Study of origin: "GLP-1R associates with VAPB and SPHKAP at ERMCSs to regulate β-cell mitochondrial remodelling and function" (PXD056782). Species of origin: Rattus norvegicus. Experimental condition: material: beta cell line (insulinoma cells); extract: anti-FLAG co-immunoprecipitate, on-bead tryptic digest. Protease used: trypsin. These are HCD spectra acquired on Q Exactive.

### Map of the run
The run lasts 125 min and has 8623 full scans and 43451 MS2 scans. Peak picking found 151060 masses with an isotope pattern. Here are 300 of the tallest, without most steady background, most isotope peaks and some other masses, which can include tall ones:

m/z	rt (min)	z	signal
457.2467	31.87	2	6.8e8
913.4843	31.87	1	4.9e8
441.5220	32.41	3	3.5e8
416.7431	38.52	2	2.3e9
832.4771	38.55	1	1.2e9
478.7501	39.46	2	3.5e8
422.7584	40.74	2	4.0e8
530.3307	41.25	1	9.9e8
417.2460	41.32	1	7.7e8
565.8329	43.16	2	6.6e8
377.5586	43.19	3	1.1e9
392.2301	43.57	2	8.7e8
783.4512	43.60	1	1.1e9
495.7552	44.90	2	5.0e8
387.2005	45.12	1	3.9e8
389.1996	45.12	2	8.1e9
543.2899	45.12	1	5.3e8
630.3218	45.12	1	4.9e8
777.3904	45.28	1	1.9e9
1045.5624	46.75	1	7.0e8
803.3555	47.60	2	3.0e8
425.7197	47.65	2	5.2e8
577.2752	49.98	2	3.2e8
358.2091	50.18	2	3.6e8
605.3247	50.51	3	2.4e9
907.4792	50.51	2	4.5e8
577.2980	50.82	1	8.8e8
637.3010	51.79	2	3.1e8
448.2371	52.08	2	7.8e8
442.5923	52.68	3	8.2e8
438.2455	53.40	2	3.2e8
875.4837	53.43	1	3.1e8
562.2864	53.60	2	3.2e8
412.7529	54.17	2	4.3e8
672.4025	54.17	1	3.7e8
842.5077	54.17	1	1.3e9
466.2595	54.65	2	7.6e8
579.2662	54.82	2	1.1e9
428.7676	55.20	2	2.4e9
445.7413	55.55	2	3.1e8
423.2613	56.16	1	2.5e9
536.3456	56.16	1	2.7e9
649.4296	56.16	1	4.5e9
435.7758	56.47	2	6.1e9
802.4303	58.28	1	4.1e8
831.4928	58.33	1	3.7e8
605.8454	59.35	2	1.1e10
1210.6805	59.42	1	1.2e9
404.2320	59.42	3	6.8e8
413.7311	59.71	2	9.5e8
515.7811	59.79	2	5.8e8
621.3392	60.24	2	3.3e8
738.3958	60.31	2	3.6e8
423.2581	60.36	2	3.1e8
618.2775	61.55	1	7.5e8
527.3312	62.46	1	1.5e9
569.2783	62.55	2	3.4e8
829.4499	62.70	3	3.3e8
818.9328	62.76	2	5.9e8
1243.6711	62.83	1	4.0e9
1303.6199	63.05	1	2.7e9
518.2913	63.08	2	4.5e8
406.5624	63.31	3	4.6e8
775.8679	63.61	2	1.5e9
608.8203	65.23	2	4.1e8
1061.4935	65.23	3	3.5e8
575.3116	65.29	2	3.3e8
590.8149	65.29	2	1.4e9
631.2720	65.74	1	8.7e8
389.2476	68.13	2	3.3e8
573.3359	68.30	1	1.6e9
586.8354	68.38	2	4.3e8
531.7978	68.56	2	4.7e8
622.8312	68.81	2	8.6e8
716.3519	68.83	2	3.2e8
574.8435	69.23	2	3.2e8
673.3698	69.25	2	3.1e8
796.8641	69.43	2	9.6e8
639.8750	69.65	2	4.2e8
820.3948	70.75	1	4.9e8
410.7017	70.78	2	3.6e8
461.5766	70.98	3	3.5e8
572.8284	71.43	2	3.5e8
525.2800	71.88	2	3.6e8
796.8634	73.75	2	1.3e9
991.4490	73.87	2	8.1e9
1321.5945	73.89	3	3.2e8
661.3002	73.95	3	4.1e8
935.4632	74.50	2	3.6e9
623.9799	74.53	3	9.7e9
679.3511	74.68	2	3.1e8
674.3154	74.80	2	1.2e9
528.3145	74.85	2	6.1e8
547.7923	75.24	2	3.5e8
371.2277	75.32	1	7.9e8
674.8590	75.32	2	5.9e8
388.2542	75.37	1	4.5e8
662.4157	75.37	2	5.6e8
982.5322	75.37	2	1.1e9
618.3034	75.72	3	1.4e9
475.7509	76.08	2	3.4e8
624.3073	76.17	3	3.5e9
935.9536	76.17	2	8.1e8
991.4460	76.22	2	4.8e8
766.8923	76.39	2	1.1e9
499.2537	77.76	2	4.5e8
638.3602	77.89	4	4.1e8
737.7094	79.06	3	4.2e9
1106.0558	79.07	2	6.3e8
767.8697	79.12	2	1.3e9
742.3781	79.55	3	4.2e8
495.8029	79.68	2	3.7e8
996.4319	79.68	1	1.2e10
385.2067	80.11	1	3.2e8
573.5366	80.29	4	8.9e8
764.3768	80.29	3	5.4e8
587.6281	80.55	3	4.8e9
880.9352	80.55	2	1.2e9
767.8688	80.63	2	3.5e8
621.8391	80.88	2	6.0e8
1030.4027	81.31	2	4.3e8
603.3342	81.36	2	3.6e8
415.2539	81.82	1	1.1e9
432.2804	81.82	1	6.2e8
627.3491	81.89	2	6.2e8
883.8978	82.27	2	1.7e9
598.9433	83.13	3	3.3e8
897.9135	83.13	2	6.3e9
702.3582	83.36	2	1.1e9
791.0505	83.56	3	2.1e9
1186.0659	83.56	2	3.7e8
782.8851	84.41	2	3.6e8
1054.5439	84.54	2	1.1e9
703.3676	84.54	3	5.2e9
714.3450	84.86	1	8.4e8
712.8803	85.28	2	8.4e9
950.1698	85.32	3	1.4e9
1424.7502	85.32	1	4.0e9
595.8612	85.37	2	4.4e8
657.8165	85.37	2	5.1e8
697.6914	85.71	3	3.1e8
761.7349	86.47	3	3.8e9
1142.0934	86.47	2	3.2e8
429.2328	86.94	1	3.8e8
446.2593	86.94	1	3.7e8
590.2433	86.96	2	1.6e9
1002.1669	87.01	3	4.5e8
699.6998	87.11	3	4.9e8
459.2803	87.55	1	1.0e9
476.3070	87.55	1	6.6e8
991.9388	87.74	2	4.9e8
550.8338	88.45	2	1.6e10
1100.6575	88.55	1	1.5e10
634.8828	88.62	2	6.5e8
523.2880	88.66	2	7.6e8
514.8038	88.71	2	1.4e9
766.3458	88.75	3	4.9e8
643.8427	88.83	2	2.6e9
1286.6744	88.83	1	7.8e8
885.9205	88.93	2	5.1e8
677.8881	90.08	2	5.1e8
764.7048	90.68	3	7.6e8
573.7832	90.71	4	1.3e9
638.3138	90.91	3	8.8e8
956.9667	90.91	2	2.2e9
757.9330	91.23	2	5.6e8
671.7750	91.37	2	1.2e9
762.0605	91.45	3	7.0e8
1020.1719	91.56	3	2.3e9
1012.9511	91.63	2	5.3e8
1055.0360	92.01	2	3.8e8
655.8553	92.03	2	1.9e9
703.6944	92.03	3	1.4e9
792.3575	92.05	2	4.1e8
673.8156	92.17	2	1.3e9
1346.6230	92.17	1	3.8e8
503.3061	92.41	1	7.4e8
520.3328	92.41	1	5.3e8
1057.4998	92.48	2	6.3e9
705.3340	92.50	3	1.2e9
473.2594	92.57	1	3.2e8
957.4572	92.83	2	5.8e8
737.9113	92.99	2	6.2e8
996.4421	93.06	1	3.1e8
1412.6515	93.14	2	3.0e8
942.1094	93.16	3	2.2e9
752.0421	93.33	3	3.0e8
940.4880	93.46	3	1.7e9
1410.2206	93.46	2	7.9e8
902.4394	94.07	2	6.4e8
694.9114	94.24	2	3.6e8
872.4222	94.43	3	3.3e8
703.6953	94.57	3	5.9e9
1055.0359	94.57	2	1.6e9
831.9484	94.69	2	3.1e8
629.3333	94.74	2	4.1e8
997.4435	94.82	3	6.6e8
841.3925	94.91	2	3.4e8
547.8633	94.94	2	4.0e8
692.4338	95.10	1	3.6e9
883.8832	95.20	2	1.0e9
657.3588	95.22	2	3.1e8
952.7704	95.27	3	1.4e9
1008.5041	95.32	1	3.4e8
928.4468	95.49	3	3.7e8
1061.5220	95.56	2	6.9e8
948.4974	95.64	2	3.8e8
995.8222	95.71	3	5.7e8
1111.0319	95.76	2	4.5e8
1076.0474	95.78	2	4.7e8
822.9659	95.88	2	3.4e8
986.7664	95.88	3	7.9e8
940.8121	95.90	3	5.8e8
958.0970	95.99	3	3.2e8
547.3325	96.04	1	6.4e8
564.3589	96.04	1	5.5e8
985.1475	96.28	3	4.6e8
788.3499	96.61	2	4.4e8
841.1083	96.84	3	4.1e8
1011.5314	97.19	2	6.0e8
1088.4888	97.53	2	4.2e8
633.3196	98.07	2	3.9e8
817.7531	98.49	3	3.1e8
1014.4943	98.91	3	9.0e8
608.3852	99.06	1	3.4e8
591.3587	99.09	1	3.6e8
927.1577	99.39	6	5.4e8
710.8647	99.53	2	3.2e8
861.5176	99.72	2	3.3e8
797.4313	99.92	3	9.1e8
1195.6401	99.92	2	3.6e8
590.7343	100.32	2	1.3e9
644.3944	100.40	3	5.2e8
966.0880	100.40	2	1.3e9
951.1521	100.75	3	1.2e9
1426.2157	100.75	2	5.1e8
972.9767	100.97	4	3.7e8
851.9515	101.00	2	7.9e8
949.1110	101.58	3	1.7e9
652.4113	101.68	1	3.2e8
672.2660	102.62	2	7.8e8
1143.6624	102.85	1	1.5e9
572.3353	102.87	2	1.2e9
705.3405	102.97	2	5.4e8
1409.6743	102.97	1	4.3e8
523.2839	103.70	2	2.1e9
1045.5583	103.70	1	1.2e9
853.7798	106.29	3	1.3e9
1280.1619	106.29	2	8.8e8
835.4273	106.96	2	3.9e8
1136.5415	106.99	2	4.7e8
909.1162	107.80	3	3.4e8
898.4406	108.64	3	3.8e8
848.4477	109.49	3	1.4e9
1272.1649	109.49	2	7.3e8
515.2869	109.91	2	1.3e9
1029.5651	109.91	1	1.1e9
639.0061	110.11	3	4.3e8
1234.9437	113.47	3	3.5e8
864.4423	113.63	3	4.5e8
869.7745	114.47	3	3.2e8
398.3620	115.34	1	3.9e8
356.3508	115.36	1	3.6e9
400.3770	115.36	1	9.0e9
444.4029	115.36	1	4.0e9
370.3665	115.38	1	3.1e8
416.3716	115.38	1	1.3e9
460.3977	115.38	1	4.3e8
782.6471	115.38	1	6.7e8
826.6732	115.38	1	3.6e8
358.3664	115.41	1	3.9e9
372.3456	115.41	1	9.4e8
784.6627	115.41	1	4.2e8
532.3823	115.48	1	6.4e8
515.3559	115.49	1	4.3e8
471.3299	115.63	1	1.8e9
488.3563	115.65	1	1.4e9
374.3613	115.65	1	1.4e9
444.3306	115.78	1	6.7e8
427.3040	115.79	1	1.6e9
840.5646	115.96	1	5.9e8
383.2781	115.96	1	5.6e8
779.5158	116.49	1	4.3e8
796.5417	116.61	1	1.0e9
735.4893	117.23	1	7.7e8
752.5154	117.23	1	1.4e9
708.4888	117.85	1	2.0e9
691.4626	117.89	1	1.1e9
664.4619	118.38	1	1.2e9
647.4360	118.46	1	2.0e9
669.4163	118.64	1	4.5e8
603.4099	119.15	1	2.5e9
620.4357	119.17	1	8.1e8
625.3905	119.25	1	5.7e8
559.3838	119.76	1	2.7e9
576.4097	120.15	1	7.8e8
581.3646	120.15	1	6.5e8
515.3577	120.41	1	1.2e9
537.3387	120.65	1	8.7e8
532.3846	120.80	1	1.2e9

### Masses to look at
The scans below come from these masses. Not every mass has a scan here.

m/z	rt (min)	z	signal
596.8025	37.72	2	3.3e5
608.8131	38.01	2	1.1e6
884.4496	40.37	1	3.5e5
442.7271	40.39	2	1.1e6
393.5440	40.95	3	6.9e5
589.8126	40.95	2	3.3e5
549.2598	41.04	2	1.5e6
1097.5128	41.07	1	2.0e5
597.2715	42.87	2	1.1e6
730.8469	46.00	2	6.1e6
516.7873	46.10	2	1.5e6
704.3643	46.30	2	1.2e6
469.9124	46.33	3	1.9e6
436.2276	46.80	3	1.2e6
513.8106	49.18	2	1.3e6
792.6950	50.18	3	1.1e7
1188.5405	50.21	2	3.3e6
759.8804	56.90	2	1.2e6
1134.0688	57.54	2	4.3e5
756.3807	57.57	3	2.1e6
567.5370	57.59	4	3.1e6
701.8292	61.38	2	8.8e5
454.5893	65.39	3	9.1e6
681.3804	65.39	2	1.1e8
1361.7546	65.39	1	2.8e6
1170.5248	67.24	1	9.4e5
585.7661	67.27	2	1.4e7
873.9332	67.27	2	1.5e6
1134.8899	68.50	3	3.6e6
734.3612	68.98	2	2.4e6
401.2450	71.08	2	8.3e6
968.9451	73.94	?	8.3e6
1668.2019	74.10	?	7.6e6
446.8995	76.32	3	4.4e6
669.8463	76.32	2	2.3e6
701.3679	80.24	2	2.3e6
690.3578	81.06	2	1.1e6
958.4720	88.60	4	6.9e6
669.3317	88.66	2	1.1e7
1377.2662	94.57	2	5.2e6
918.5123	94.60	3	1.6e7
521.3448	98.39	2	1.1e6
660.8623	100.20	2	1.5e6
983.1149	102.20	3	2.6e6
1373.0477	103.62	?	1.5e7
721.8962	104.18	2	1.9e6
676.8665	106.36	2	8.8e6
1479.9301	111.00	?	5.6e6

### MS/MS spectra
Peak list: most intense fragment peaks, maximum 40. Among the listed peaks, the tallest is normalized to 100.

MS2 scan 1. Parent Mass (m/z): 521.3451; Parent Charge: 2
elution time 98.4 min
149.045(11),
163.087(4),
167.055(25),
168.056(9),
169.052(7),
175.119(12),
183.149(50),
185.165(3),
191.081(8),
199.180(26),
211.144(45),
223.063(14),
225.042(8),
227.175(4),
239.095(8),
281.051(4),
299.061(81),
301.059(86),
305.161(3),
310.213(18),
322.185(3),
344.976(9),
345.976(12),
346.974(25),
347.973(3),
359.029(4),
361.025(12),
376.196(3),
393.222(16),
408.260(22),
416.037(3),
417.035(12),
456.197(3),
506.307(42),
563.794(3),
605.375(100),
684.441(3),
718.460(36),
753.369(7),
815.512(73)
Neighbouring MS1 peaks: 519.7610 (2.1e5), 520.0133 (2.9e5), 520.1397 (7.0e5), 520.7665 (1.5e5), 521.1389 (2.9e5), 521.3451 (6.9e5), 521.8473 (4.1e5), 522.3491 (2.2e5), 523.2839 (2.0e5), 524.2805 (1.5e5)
Candidates: {"LLPLVIAFR": "99%"}
Annotation: y1 (175.119), y2 (322.185), y3 (393.222), y4 (506.307), y5 (605.375), y6 (718.460), y7 (815.512), y7^2+ (408.260), b2 (227.175), y2-NH3 (305.161), y3-NH3 (376.196), a2 (199.180), internal LP-CO (183.149), internal LP (211.144), internal PLV (310.213)

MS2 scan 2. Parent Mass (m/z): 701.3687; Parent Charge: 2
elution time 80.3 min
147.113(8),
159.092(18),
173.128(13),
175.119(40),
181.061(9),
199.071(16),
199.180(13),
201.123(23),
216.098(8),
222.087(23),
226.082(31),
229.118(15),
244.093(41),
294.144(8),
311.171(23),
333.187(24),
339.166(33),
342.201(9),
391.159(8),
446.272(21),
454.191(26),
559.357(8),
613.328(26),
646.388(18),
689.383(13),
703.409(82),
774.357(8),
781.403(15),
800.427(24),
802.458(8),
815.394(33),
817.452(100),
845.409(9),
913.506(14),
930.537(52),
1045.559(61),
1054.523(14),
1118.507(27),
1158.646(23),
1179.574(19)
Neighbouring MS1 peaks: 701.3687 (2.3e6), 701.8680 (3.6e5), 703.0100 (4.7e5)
Candidates: {"ENLDLNGSILSAR": "99%"}
Annotation: y1 (175.119), y3 (333.187), y4 (446.272), y5 (559.357), y6 (646.388), y7 (703.409), y8 (817.452), y9 (930.537), y10 (1045.559), y11 (1158.646), b2 (244.093), y8-NH3 (800.427), y9-NH3 (913.506), b2-H2O (226.082), b3-H2O (339.166), b4-H2O (454.191), a2 (216.098), internal SI-CO (173.128), internal SI (201.123), internal LD (229.118), internal LDL (342.201)

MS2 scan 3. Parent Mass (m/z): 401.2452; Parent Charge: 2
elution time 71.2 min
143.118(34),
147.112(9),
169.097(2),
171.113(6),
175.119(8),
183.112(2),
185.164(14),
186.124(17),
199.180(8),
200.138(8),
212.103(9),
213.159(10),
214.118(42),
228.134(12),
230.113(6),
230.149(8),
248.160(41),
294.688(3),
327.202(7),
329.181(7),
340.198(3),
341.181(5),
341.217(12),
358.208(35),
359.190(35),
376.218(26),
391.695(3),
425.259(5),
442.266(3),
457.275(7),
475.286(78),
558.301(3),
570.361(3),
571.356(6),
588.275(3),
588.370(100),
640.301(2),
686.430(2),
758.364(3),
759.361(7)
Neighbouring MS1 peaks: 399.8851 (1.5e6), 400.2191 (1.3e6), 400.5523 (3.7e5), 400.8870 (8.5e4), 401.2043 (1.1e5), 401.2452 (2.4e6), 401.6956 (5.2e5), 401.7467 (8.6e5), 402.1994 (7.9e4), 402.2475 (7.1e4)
Candidates: {"VNLQSLK": "40%"}
Annotation: y1 (147.112), y4 (475.286), y5 (588.370), y5^2+ (294.688), b2 (214.118), b3 (327.202), y4-H2O (457.275), y5-H2O (570.361), a2 (186.124), internal NL-CO (200.138), internal NL (228.134), internal LQS (329.181), internal LQSL (442.266)

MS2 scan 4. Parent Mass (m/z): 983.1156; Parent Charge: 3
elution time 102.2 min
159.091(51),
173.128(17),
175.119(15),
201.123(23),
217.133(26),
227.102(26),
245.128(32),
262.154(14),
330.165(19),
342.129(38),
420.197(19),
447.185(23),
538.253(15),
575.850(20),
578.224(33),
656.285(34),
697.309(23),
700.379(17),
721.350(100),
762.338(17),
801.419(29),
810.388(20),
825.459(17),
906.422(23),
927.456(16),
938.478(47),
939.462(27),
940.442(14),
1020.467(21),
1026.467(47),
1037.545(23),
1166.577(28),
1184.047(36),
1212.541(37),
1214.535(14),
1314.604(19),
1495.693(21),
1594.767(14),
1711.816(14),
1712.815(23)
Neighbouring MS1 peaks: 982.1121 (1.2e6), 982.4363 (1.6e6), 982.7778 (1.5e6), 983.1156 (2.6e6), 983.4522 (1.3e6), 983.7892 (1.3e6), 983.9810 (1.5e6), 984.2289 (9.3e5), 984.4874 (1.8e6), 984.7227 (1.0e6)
Candidates: {"SDPFMPPSASSEPLSTTWSELNYMGGR at M+3": "90%"}
Annotation: y1 (175.119), y4 (420.197), y6 (697.309), y7 (810.388), y9 (1026.467), y10 (1212.541), y15 (1711.816), y22^2+ (1184.047), b4 (447.185), b5 (578.224), y24-NH3^2+ (1314.604), internal SEL (330.165), immonium W (159.091), y15 M+1 (1712.815)

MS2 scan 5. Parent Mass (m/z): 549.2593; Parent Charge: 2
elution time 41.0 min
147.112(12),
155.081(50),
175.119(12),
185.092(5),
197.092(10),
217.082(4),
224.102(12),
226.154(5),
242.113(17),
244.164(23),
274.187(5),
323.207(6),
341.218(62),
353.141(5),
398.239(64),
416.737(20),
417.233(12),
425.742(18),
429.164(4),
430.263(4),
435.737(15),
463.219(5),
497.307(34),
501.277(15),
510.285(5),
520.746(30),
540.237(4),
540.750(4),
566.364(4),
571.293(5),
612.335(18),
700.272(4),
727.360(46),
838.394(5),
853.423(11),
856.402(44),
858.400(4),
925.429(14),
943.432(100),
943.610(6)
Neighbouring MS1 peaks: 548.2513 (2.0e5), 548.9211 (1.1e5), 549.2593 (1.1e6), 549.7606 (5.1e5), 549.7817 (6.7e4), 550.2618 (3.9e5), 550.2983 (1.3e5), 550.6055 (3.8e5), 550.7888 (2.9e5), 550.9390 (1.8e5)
Candidates: {"GPSEDDVGPPK": "99%"}
Annotation: y1 (147.112), y2 (244.164), y3 (341.218), y4 (398.239), y5 (497.307), y6 (612.335), y7 (727.360), y8 (856.402), y9 (943.432), y10^2+ (520.746), b2 (155.081), b3 (242.113), b7 (700.272), y2-H2O (226.154), y3-H2O (323.207), y8-H2O (838.394), y9-H2O (925.429), y9-H2O^2+ (463.219), b3-H2O (224.102), b4-H2O (353.141), prec-NH3^2+ (540.750), internal PS (185.092), internal SE (217.082)

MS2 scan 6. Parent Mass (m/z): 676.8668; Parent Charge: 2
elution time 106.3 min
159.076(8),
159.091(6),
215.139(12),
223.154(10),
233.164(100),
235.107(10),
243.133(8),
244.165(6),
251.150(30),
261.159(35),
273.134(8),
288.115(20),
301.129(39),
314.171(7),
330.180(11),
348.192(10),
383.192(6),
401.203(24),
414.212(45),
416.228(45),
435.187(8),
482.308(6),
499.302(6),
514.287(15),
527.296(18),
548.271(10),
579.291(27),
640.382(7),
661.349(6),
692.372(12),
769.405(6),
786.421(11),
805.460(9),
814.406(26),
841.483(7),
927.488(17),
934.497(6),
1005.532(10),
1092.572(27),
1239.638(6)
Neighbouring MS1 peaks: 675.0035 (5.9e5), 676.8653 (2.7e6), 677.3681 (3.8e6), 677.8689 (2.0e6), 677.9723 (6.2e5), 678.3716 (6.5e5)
Candidates: {"IFSAEIIYHLF": "99%"}
Annotation: y3 (416.228), y4 (579.291), y5 (692.372), y6 (805.460), y7 (934.497), y8 (1005.532), y9 (1092.572), y10 (1239.638), b2 (261.159), b3 (348.192), b5 (548.271), b6 (661.349), b3-H2O (330.180), a2 (233.164), internal SA (159.076), internal EI-CO (215.139), internal HL-CO (223.154), internal FS (235.107), internal EI (243.133), internal HL (251.150), internal YH-CO (273.134), internal YH (301.129), internal AEI (314.171), internal SAEI (401.203), internal IYH (414.212), internal FSAE (435.187), internal IIYH (527.296)

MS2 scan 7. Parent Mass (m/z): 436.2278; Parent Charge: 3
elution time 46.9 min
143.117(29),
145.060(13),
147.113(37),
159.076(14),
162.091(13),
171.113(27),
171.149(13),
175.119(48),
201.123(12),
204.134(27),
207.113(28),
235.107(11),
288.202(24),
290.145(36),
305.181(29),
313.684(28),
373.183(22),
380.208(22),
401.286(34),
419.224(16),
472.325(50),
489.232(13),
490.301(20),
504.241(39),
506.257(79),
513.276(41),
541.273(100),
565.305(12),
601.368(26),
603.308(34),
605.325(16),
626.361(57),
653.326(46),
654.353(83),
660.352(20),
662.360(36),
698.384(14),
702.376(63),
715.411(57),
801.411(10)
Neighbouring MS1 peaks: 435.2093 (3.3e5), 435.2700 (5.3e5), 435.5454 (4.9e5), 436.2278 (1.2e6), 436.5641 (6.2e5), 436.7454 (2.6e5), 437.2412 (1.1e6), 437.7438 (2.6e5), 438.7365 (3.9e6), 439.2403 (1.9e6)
Candidates: {"SERPALFSNTGK": "99%"}
Annotation: y1 (147.113), y2 (204.134), y3 (305.181), y4 (419.224), y5 (506.257), y6 (653.326), b3 (373.183), b5 (541.273), b6 (654.353), y5-NH3 (489.232), a5 (513.276), a6 (626.361)

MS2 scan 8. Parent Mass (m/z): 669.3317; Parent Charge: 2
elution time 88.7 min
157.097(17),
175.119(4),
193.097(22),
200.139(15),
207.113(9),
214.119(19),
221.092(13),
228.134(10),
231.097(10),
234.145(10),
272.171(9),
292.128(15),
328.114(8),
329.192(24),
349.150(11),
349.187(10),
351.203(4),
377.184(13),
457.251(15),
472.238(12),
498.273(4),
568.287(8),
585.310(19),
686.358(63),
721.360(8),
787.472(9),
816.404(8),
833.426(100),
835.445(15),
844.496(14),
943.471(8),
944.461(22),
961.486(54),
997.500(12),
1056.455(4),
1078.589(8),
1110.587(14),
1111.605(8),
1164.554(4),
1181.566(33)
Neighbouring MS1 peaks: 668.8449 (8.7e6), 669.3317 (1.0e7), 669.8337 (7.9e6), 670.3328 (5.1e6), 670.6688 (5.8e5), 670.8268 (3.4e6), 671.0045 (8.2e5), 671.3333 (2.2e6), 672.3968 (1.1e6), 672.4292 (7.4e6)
Candidates: {"(+43.01)-LGYQFTQQGPR": "90%"}
Annotation: y1 (175.119), y2 (272.171), y3 (329.192), y4 (457.251), y5 (585.310), y6 (686.358), y7 (833.426), y8 (961.486), y10 (1181.566), b1 (157.097), b2 (214.119), b3 (377.184), y5-NH3 (568.287), y7-NH3 (816.404), y8-H2O (943.471), y8-NH3 (944.461), y8-H2O^2+ (472.238), a3 (349.187), internal GY-CO (193.097), internal GY (221.092), internal YQ (292.128), internal GYQ (349.150)

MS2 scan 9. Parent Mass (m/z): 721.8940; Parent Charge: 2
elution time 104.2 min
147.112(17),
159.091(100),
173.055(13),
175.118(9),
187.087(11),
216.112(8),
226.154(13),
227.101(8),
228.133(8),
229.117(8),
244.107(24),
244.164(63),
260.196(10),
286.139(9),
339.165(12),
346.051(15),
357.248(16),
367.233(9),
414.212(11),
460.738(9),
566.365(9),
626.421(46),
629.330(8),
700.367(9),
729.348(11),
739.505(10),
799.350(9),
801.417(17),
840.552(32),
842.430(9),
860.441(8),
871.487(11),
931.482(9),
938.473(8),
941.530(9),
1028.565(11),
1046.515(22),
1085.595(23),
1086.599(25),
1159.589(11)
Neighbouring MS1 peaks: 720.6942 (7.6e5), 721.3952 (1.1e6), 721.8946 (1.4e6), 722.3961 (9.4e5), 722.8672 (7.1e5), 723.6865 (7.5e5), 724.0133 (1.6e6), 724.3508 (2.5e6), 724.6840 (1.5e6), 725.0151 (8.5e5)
Candidates: {"LGWGSGWDILLPK at M+1": "99%"}
Annotation: y1 (147.112), y2 (244.164), y3 (357.248), y9 (1028.565), y10 (1085.595), b4 (414.212), y2-H2O (226.154), immonium W (159.091), y10 M+1 (1086.599)

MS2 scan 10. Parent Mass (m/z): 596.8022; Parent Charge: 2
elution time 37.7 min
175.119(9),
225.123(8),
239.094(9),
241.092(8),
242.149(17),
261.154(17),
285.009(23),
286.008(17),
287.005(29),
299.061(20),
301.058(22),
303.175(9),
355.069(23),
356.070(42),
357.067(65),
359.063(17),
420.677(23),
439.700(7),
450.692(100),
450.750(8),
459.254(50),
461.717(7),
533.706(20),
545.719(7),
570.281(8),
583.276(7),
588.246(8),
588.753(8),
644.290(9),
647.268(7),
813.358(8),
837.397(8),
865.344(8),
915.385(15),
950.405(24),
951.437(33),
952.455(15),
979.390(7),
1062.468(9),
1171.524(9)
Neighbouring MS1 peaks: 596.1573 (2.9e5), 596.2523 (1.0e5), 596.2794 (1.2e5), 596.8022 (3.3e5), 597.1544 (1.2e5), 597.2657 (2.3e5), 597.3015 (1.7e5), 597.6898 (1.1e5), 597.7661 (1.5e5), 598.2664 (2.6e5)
Candidates: {"LQNSYQPTNK": "90%"}
Annotation: y2 (261.154), y4 (459.254), b2 (242.149), y5-NH3 (570.281), b2-NH3 (225.123)

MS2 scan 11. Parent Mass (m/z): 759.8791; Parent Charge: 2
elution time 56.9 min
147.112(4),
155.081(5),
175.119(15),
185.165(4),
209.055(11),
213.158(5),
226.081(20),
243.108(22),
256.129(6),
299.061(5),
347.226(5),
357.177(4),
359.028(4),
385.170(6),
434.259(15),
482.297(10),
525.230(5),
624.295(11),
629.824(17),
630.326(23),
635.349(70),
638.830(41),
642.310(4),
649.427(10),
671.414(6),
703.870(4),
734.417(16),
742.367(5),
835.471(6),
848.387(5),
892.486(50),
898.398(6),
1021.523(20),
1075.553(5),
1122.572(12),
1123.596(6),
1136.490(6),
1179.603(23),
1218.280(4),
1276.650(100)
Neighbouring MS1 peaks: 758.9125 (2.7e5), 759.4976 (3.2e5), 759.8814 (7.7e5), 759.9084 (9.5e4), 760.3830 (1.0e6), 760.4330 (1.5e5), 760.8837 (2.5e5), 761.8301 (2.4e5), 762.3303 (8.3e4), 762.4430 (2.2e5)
Candidates: {"NQPGTEGTVPYVTR": "99%"}
Annotation: y1 (175.119), y5 (635.349), y6 (734.417), y7 (835.471), y8 (892.486), y9 (1021.523), y10 (1122.572), y11 (1179.603), y12 (1276.650), y12^2+ (638.830), b2 (243.108), y12-H2O^2+ (629.824), b2-NH3 (226.081), internal PG (155.081), internal PGT (256.129), internal PGTE (385.170), y12-H2O^2+ M+1 (630.326)

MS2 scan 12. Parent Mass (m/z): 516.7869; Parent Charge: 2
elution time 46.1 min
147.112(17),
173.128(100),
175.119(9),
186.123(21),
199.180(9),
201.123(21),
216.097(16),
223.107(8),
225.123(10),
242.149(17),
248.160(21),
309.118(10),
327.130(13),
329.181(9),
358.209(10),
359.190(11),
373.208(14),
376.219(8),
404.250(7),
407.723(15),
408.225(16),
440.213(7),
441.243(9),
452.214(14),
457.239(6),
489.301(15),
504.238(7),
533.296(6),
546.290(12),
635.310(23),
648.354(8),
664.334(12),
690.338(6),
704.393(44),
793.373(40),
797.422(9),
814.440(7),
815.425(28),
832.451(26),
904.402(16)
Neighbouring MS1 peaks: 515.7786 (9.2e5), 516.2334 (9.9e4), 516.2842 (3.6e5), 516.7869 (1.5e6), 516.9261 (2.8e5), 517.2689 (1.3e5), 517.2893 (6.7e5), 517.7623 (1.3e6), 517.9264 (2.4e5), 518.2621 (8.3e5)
Candidates: {"SLQSQLQTK": "99%"}
Annotation: y1 (147.112), y2 (248.160), y3 (376.219), y4 (489.301), y6 (704.393), y7 (832.451), b2 (201.123), b3 (329.181), y3-H2O (358.209), y3-NH3 (359.190), y7-H2O (814.440), y7-NH3 (815.425), y7-H2O^2+ (407.723), a2 (173.128), internal QS (216.097), internal LQSQ (457.239)
Likely co-fragmented peptide: LQEMESAVK (2+, m/z 517.76): b2 (242.149), y4 (404.250), y5 (533.296), y6 (664.334), y7 (793.373)

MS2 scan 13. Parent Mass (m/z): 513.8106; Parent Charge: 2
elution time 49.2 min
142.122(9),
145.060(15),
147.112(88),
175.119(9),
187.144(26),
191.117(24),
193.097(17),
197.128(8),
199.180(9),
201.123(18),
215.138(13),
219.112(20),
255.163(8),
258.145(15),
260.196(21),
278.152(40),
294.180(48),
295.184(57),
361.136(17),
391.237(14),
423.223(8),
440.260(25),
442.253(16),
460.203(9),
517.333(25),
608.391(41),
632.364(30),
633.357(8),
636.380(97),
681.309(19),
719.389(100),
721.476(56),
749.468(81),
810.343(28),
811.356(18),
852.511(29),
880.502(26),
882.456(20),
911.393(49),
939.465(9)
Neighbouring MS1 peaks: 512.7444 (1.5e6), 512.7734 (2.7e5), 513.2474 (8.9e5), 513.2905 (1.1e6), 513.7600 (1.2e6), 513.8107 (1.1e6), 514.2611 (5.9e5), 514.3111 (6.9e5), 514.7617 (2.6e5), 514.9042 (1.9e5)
Candidates: {"RVPSPVLMK": "98%"}
Annotation: y1 (147.112), y2 (278.152), y3 (391.237), y5^2+ (294.180), b4 (440.260), b6 (636.380), b7 (749.468), b8 (880.502), a8 (852.511)
Likely co-fragmented peptide: ITEEEFEK (2+, m/z 512.74): b2 (215.138), y3 (423.223), y5 (681.309), y6 (810.343), y7 (911.393)

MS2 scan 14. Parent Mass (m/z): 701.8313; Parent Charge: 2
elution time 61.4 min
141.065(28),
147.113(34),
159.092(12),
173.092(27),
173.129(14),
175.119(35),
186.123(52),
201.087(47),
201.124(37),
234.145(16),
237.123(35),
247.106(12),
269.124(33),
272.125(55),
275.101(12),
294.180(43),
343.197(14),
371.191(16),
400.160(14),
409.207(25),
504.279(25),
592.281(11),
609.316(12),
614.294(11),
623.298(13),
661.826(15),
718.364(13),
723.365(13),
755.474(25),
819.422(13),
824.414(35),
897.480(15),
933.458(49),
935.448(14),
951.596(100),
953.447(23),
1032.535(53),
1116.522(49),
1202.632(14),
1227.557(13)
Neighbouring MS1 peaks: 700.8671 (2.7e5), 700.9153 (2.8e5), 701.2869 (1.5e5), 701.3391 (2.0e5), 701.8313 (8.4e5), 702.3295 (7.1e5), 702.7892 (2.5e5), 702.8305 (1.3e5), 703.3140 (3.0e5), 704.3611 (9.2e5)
Candidates: {"GTQYETNSLDFK": "99%"}
Annotation: y1 (147.113), y2 (294.180), y3 (409.207), y5 (609.316), y6 (723.365), y7 (824.414), y8 (953.447), y9 (1116.522), y4-H2O (504.279), y8-H2O (935.448), y10-NH3 (1227.557), b2-H2O (141.065), b3-H2O (269.124)

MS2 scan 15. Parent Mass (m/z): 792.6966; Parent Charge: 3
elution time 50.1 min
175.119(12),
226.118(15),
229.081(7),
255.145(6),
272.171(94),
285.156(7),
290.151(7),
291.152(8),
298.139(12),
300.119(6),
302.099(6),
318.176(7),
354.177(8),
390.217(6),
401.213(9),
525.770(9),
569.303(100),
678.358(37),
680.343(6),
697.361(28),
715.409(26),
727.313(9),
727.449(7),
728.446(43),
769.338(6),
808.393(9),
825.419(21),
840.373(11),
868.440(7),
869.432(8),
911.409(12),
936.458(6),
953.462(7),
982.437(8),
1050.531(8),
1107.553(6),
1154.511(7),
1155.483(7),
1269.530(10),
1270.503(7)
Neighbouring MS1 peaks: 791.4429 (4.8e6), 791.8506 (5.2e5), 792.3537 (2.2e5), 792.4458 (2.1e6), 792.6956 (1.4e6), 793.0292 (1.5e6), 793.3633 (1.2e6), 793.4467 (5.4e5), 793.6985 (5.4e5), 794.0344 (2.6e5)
Candidates: {"(+42.01)-ADADKPEAAAGDDGPQQQPAEPR": "99%"}
Annotation: y1 (175.119), y2 (272.171), y3 (401.213), y5 (569.303), y5^2+ (285.156), y6 (697.361), y7 (825.419), y9 (1050.531), y9^2+ (525.770), y10 (1107.553), b2 (229.081), b3 (300.119), b7 (769.338), b8 (840.373), b9 (911.409), b10 (982.437), b13 (1269.530), y2-NH3 (255.145), y7-NH3 (808.393), y8-NH3 (936.458), internal PQ (226.118), internal PEA (298.139), internal DAD (302.099), internal PQQ (354.177)

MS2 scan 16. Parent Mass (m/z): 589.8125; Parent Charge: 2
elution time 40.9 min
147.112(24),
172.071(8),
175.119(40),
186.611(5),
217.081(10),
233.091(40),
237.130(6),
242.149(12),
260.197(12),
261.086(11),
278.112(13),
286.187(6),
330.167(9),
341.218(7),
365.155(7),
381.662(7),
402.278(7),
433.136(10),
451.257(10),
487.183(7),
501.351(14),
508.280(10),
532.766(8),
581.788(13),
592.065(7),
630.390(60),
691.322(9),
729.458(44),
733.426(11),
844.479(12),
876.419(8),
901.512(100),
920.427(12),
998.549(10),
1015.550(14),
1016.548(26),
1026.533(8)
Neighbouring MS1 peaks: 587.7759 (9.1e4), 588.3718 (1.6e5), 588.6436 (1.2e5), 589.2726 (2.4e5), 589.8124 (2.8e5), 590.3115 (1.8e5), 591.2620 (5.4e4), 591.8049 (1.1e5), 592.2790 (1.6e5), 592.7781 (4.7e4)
Candidates: {"YNGDVEVVKR": "99%"}
Annotation: y1 (175.119), y3 (402.278), y4 (501.351), y5 (630.390), y6 (729.458), y7 (844.479), y8 (901.512), y8^2+ (451.257), y9 (1015.550), y9^2+ (508.280), b2 (278.112), b8 (876.419), y2-NH3 (286.187), b2-NH3 (261.086), b4-NH3 (433.136), internal NG (172.071)

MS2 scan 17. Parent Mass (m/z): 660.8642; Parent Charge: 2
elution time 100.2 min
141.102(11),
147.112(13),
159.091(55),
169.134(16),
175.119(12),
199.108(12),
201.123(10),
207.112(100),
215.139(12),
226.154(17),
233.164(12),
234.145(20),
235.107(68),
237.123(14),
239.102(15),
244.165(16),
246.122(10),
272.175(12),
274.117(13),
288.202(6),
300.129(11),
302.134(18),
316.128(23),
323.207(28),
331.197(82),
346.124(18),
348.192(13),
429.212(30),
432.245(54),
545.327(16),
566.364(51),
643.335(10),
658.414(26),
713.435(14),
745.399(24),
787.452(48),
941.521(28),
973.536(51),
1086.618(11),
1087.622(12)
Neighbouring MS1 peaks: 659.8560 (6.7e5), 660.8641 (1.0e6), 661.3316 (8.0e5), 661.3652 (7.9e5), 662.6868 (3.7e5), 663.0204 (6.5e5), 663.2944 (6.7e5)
Candidates: {"SFIWELITPSK": "99%"}
Annotation: y1 (147.112), y2 (234.145), y3 (331.197), y4 (432.245), y5 (545.327), y6 (658.414), y7 (787.452), y8 (973.536), y9 (1086.618), b2 (235.107), b3 (348.192), a2 (207.112), internal TP (199.108), internal IT (215.139), internal WE (316.128), internal IWE (429.212), immonium W (159.091), y9 M+1 (1087.622)

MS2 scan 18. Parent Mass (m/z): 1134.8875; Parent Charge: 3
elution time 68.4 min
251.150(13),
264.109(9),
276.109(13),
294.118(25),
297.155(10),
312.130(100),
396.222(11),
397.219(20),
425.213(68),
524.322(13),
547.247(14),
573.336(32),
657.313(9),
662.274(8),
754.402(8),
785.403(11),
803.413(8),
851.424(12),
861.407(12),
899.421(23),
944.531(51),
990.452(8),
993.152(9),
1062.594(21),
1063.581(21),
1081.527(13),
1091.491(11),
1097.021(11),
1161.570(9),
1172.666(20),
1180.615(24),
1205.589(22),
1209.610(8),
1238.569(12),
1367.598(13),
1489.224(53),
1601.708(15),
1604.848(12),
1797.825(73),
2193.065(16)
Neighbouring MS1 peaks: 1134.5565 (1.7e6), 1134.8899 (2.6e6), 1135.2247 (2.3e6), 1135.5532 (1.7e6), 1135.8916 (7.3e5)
Candidates: {"SSHLPTEVTEKPQAVPVSFEFTEAKDENER at M+1": "90%"}
Annotation: y4 (547.247), y5 (662.274), y7 (861.407), y8 (990.452), y9 (1091.491), y10 (1238.569), y11 (1367.598), y13 (1601.708), y15 (1797.825), y15^2+ (899.421), y19 (2193.065), y19^2+ (1097.021), y26^2+ (1489.224), b3 (312.130), b4 (425.213), b8 (851.424), b10 (1081.527), b11 (1209.610), b15 (1604.848), b3-H2O (294.118), a4 (397.219), internal HL (251.150), internal PQA (297.155), internal PQAV (396.222), internal PTEVTE (657.313)

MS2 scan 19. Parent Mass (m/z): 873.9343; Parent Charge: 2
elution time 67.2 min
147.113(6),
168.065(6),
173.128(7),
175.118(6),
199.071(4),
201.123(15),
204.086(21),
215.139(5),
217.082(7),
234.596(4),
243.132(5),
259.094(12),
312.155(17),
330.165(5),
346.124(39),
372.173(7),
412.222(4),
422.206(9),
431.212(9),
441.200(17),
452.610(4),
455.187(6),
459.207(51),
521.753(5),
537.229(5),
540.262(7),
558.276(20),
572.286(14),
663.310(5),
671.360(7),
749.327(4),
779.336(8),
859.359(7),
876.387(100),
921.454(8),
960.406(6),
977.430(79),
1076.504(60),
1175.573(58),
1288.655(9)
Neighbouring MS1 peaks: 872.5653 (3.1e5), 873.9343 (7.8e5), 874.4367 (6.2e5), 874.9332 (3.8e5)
Candidates: {"LSEEIVVTPNQDSGMK": "99%"}
Annotation: y1 (147.113), y4 (422.206), y5 (537.229), y7 (779.336), y8 (876.387), y9 (977.430), y10 (1076.504), y11 (1175.573), y12 (1288.655), b2 (201.123), b3 (330.165), b4 (459.207), b5 (572.286), b6 (671.360), y8-NH3 (859.359), y9-NH3 (960.406), b3-H2O (312.155), b4-H2O (441.200), a2 (173.128), a4 (431.212), internal SE-H2O (199.071), internal EI-CO (215.139), internal SE (217.082), internal EI (243.132), internal EE (259.094), internal SEE (346.124), internal PNQD (455.187)

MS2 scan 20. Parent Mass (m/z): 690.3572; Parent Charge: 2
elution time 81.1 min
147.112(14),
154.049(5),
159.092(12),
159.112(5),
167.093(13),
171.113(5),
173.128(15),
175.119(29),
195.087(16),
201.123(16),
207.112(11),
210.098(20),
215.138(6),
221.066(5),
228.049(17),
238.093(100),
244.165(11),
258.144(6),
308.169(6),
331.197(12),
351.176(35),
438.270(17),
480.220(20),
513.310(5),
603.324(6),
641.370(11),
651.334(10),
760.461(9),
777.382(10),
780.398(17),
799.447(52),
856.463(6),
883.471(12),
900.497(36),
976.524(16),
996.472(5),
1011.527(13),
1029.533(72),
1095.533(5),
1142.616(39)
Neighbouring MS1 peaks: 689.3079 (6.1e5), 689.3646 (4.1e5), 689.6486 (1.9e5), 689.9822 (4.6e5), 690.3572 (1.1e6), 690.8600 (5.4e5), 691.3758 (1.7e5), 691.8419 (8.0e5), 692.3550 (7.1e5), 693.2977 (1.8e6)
Candidates: {"(+43.01)-GHLETPVWIER": "85%"}
Annotation: y1 (175.119), y4 (603.324), y6 (799.447), y7 (900.497), y8 (1029.533), y9 (1142.616), b2 (238.093), b3 (351.176), b4 (480.220), b7 (777.382), y7-NH3 (883.471), y8-H2O (1011.527), a2 (210.098), immonium W (159.092)

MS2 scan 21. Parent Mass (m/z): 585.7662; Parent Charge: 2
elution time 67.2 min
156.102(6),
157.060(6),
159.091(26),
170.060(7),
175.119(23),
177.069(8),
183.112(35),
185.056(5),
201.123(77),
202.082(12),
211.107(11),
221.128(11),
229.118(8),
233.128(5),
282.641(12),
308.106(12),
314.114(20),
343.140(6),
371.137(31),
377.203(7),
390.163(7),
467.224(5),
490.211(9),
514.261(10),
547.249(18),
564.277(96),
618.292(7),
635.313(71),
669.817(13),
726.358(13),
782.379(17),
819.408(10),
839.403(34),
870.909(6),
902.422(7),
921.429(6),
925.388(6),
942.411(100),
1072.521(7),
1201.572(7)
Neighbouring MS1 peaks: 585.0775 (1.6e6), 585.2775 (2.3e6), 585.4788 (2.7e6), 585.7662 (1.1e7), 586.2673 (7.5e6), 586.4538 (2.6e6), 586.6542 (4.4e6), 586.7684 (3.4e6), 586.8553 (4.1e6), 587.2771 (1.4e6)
Candidates: {"EVCGFAPYER": "99%"}
Annotation: y1 (175.119), y3 (467.224), y4 (564.277), y5 (635.313), y6 (782.379), y7 (839.403), y8 (942.411), b2 (229.118), y4-NH3 (547.249), y5-NH3 (618.292), y8-NH3 (925.388), b2-H2O (211.107), b3-H2O (314.114), b4-H2O (371.137), a2 (201.123), internal CGF (308.106), internal PYE (390.163)

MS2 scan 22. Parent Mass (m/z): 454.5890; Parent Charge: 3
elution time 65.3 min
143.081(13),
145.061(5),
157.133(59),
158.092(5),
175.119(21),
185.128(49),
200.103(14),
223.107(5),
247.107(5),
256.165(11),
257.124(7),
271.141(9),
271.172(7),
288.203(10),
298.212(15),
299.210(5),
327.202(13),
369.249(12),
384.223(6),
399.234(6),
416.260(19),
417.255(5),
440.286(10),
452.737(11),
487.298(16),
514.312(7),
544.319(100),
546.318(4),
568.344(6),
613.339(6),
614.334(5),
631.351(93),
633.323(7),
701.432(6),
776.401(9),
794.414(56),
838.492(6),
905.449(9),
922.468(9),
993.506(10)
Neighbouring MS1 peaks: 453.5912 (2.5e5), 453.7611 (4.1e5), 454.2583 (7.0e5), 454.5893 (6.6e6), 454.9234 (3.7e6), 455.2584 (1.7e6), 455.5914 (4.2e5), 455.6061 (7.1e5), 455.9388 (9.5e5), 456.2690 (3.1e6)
Candidates: {"ALIAAQYSGAQIR": "99%"}
Annotation: y1 (175.119), y2 (288.203), y3 (416.260), y4 (487.298), y5 (544.319), y6 (631.351), y7 (794.414), y8 (922.468), y9 (993.506), b2 (185.128), b3 (298.212), b4 (369.249), b5 (440.286), b6 (568.344), y1-NH3 (158.092), y3-NH3 (399.234), y6-H2O (613.339), y7-H2O (776.401), y8-NH3 (905.449), y8-H2O^2+ (452.737), a2 (157.133), internal AA (143.081), internal SG (145.061), internal AQ (200.103), internal IAA (256.165), internal GAQ (257.124), internal AAQ (271.141), internal IAAQ (384.223)

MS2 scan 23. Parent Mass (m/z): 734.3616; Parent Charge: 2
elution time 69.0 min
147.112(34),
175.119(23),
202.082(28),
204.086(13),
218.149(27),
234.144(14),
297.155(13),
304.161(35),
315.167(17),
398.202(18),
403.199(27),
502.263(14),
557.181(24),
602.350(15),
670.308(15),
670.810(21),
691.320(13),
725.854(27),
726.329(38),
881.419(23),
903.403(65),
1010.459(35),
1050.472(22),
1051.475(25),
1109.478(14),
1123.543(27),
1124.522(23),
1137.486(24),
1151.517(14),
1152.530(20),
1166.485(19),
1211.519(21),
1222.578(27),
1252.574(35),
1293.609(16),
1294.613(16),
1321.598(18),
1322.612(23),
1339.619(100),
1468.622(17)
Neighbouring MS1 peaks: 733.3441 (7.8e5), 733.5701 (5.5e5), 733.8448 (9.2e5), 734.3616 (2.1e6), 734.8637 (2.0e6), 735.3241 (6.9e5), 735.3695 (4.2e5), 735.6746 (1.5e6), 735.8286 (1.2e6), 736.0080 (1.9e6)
Candidates: {"KSEIEYYAMLAK plus a sodium ion in place of a proton (+21.982 Da), site not determined": "90%"}
Annotation: y1 (147.112), y2 (218.149), y8 (1010.459), y9 (1123.543), y10 (1252.574), y11 (1339.619), y11^2+ (670.308), b9 (1137.486), b11 (1321.598), a11 (1293.609), y11^2+ M+1 (670.810), a11 M+1 (1294.613), b11 M+1 (1322.612)

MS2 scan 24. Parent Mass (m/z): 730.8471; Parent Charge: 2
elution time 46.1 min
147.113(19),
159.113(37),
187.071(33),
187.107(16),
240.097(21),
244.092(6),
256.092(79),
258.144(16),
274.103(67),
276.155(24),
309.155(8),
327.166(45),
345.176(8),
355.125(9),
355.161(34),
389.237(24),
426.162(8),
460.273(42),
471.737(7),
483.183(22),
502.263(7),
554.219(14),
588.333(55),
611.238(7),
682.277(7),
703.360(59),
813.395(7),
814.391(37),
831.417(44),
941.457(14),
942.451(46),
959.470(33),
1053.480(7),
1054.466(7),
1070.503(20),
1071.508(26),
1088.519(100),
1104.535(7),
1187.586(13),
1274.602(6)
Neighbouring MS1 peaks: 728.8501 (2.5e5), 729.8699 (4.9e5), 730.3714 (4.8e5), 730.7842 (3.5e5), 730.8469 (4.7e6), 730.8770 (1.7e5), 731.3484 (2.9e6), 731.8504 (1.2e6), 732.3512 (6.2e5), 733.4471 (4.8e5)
Candidates: {"ADSVEQQDGAALEK": "99%"}
Annotation: y1 (147.113), y2 (276.155), y3 (389.237), y4 (460.273), y6 (588.333), y7 (703.360), y8 (831.417), y9 (959.470), y10 (1088.519), y11 (1187.586), b2 (187.071), b3 (274.103), y2-H2O (258.144), y8-NH3 (814.391), y9-H2O (941.457), y9-NH3 (942.451), y10-H2O (1070.503), b3-H2O (256.092), b4-H2O (355.161), internal SV-CO (159.113), internal SV (187.107), internal QD (244.092), y10-H2O M+1 (1071.508)

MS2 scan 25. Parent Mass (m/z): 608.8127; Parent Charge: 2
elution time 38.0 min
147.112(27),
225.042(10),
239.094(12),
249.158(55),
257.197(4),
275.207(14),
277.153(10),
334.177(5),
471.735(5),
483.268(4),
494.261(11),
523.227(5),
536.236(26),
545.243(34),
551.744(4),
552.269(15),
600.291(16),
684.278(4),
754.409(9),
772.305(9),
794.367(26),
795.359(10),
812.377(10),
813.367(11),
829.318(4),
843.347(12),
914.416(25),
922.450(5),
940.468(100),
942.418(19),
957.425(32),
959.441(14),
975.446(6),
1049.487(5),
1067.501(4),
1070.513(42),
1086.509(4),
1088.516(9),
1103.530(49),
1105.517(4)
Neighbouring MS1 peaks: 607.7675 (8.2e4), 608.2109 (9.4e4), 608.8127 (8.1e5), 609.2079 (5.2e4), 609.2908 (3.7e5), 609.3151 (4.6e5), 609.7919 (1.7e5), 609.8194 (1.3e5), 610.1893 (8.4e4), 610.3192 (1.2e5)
Candidates: {"IYGESAEAVKK + a sodium ion in place of a proton (+21.982 Da) (site open)": "90%"}
Annotation: y1 (147.112), y2 (275.207), y7 (754.409), y9 (940.468), y10 (1103.530), y10^2+ (552.269), b2 (277.153), b3 (334.177), b7 (772.305), b8 (843.347), b9 (942.418), b10 (1070.513), y2-H2O (257.197), y9-H2O (922.450), y10-NH3 (1086.509), a2 (249.158), a9 (914.416), prec-NH3^2+ (600.291)

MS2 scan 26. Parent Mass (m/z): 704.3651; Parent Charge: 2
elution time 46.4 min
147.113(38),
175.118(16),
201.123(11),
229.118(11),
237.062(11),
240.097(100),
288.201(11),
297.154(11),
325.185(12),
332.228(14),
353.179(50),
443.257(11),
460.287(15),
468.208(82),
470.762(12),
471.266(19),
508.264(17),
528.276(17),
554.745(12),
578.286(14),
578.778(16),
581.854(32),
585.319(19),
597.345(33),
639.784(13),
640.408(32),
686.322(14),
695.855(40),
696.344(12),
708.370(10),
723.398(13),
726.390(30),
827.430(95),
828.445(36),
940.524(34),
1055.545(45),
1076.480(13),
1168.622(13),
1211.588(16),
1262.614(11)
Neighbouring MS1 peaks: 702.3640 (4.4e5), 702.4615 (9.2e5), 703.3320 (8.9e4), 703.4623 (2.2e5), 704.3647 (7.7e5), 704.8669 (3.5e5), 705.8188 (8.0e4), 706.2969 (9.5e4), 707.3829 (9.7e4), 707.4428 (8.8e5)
Candidates: {"(-17.03)-QQLDLTEHQGKK": "99%"}
Annotation: y1 (147.113), y3 (332.228), y4 (460.287), y5 (597.345), y6 (726.390), y7 (827.430), y8 (940.524), y8^2+ (470.762), y9 (1055.545), y9^2+ (528.276), y10 (1168.622), b2 (240.097), b3 (353.179), b4 (468.208), y4-NH3 (443.257), y6-H2O (708.370), a3 (325.185), prec-NH3^2+ (695.855), internal LD-CO (201.123), internal LD (229.118)

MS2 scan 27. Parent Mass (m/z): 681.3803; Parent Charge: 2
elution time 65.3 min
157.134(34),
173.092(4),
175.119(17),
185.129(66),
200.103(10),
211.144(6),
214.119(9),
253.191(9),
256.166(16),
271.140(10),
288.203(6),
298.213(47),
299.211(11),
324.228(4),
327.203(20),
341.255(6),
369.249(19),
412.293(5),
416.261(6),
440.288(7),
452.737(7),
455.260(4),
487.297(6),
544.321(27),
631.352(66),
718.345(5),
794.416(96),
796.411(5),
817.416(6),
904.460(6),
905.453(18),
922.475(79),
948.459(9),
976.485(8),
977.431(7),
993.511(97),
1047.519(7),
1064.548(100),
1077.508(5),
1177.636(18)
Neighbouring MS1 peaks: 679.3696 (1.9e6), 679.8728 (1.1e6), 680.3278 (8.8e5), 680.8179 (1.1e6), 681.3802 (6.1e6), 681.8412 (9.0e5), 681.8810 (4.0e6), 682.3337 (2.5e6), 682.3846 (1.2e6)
Same neutral mass as scan 22, in a different charge state and at about the same time. Recurring here: scan 22's y2, y3, y4, y5, y6, y7, y8 and y9.
Candidates: {"ALIAAQYSGAQIR": "99%"}
Annotation: y1 (175.119), y2 (288.203), y3 (416.261), y4 (487.297), y5 (544.321), y6 (631.352), y7 (794.416), y8 (922.475), y9 (993.511), y10 (1064.548), y11 (1177.636), b2 (185.129), b3 (298.213), b4 (369.249), b5 (440.288), y8-H2O (904.460), y8-NH3 (905.453), y8-H2O^2+ (452.737), y9-NH3 (976.485), y10-NH3 (1047.519), a2 (157.134), a4 (341.255), a5 (412.293), internal AQ (200.103), internal IAA (256.166), internal AAQ (271.140)

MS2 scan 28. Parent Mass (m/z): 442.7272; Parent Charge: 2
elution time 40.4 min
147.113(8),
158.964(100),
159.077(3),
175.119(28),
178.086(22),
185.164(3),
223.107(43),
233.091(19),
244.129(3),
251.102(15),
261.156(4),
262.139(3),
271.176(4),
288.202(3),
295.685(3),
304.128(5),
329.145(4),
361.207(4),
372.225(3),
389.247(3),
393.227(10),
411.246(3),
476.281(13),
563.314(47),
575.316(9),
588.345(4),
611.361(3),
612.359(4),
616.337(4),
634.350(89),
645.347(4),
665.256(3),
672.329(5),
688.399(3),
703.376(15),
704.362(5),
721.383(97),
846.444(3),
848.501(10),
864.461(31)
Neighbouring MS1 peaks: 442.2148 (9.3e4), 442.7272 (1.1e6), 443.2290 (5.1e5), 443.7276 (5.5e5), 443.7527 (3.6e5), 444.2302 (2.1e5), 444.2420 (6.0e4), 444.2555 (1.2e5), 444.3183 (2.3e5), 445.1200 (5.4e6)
Candidates: {"YSASSTLR": "99%"}
Annotation: y1 (175.119), y2 (288.202), y3 (389.247), y4 (476.281), y5 (563.314), y6 (634.350), y7 (721.383), b2 (251.102), y2-NH3 (271.176), y3-NH3 (372.225), y6-H2O (616.337), y7-H2O (703.376), y7-NH3 (704.362), b2-H2O (233.091), b3-H2O (304.128), a2 (223.107), internal SA (159.077)

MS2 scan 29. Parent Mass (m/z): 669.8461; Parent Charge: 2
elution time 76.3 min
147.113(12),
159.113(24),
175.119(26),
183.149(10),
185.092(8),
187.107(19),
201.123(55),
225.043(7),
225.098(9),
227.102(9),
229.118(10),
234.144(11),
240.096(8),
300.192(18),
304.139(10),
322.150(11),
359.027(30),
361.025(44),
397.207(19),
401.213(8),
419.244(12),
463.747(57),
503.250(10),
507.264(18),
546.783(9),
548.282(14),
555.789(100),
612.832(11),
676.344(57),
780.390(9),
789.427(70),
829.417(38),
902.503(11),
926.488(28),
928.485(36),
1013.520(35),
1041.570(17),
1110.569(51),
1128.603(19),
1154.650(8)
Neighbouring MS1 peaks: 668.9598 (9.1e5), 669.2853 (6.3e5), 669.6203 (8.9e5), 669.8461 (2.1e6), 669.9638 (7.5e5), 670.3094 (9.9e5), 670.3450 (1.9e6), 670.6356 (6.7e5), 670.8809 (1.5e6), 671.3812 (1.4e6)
Candidates: {"DLPSHIQEMLR": "99%"}
Annotation: y1 (175.119), y3 (419.244), y4 (548.282), y5 (676.344), y6 (789.427), y7 (926.488), y7^2+ (463.747), y8 (1013.520), y8^2+ (507.264), y9 (1110.569), y9^2+ (555.789), b2 (229.118), y9-H2O^2+ (546.783), a2 (201.123), internal PS (185.092), internal SH (225.098), internal PSH-H2O (304.139), internal PSH (322.150)

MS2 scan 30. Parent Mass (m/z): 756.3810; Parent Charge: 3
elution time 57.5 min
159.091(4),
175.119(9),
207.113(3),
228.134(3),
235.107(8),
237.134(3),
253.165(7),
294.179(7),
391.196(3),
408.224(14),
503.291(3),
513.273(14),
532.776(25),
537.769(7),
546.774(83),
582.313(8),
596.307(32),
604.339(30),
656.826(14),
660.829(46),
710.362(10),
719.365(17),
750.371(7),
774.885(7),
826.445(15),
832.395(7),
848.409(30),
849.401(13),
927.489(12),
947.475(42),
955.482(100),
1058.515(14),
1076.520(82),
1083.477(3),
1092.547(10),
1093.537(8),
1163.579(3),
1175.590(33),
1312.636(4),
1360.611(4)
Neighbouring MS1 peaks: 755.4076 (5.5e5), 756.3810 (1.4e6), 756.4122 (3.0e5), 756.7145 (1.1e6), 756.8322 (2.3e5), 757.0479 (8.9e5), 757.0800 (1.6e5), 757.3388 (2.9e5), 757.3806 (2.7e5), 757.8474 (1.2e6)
Candidates: {"LRQDLEAEHVEVEDTTLNR": "99%"}
Annotation: y1 (175.119), y4 (503.291), y5 (604.339), y6 (719.365), y7 (848.409), y8 (947.475), y9 (1076.520), y10 (1175.590), y11 (1312.636), y11^2+ (656.826), b4 (513.273), b7 (826.445), b8 (955.482), b9 (1092.547), b9^2+ (546.774), b10^2+ (596.307), b11^2+ (660.829), b12^2+ (710.362), b13^2+ (774.885), b14^2+ (832.395), y9-H2O (1058.515), b2-NH3 (253.165), b9-H2O^2+ (537.769), a8 (927.489), prec-H2O^3+ (750.371), internal LN (228.134), internal HV (237.134)

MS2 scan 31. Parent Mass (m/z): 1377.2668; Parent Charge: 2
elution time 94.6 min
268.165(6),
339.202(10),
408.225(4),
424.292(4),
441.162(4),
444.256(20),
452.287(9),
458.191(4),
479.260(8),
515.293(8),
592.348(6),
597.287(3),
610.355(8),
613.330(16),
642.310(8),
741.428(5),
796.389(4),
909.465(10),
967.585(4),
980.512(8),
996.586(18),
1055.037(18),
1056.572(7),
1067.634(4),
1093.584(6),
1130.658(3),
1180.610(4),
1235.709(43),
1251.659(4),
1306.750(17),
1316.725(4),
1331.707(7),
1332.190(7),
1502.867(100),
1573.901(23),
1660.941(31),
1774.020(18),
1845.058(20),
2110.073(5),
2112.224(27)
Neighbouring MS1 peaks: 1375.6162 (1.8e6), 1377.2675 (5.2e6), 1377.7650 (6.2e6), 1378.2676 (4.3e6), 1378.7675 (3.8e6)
Candidates: {"LAQEEAPGLALSAPVAPAAPVATLAPATR": "90%"}
Annotation: y4 (444.256), y5 (515.293), y10 (996.586), y11 (1067.634), y13 (1235.709), y14 (1306.750), y16 (1502.867), y17 (1573.901), y18 (1660.941), y19 (1774.020), y20 (1845.058), y23 (2112.224), b6 (642.310), b8 (796.389), b9 (909.465), b10 (980.512), b11 (1093.584), b12 (1180.610), b13 (1251.659), internal PGL (268.165), internal APGL (339.202), internal PGLAL (452.287), internal AQEE (458.191)

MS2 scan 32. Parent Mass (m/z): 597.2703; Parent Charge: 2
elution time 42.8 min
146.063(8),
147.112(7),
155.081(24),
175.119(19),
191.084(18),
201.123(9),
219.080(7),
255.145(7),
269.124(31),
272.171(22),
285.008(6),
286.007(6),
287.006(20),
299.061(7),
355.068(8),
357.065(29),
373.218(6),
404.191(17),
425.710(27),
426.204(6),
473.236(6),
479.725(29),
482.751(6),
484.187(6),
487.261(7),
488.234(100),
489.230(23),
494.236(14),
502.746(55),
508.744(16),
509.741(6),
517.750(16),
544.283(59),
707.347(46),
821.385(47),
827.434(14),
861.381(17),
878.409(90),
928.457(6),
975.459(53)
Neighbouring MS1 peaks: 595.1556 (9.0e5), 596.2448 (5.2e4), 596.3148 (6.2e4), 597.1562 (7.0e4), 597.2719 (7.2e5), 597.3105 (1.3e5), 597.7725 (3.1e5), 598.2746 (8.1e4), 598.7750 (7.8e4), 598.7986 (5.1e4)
Candidates: {"MSPGNYGNTPR": "99%"}
Annotation: y1 (175.119), y2 (272.171), y3 (373.218), y4 (487.261), y5 (544.283), y6 (707.347), y7 (821.385), y8 (878.409), y9 (975.459), y9^2+ (488.234), b2 (219.080), y2-NH3 (255.145), y8-NH3 (861.381), y9-NH3^2+ (479.725), a2 (191.084), internal PG (155.081), internal PGN (269.124)

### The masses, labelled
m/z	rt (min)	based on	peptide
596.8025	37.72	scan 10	LQNSYQPTNK
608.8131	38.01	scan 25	IYGESAEAVKK with a sodium ion in place of a proton (+21.982 Da) (unlocalised)
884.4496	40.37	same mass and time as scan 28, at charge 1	YSASSTLR
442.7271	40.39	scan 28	YSASSTLR
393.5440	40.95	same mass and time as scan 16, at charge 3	YNGDVEVVKR
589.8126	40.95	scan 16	YNGDVEVVKR
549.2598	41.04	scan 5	GPSEDDVGPPK
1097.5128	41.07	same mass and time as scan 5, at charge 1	GPSEDDVGPPK
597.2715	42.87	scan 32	MSPGNYGNTPR
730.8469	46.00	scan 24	ADSVEQQDGAALEK
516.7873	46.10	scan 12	SLQSQLQTK
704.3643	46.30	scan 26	(-17.03)-QQLDLTEHQGKK
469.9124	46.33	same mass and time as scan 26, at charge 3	(-17.03)-QQLDLTEHQGKK
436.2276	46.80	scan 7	SERPALFSNTGK
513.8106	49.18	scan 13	RVPSPVLMK
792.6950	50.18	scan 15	(+42.01)-ADADKPEAAAGDDGPQQQPAEPR
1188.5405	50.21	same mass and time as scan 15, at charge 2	(+42.01)-ADADKPEAAAGDDGPQQQPAEPR
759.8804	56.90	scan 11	NQPGTEGTVPYVTR
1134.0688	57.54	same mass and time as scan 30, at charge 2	LRQDLEAEHVEVEDTTLNR
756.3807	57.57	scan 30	LRQDLEAEHVEVEDTTLNR
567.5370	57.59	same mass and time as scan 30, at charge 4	LRQDLEAEHVEVEDTTLNR
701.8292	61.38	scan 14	GTQYETNSLDFK
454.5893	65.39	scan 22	ALIAAQYSGAQIR
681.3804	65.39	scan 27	ALIAAQYSGAQIR
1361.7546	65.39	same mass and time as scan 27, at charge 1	ALIAAQYSGAQIR
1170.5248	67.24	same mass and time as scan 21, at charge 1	EVCGFAPYER
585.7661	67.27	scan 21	EVCGFAPYER
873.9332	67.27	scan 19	LSEEIVVTPNQDSGMK
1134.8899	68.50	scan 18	SSHLPTEVTEKPQAVPVSFEFTEAKDENER at M+1
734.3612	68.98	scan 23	KSEIEYYAMLAK, carrying a sodium ion in place of a proton (+21.982 Da) at an undetermined site
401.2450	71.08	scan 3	VNLQSLK (only a guess)
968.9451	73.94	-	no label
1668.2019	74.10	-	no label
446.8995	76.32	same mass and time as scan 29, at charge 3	DLPSHIQEMLR
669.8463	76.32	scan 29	DLPSHIQEMLR
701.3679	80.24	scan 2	ENLDLNGSILSAR
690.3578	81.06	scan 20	(+43.01)-GHLETPVWIER
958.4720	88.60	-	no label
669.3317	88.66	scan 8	(+43.01)-LGYQFTQQGPR
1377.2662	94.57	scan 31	LAQEEAPGLALSAPVAPAAPVATLAPATR
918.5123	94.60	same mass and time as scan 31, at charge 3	LAQEEAPGLALSAPVAPAAPVATLAPATR
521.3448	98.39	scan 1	LLPLVIAFR
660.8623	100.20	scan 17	SFIWELITPSK
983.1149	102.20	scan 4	SDPFMPPSASSEPLSTTWSELNYMGGR at M+3
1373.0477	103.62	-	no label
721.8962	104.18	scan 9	LGWGSGWDILLPK at M+1
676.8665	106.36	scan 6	IFSAEIIYHLF
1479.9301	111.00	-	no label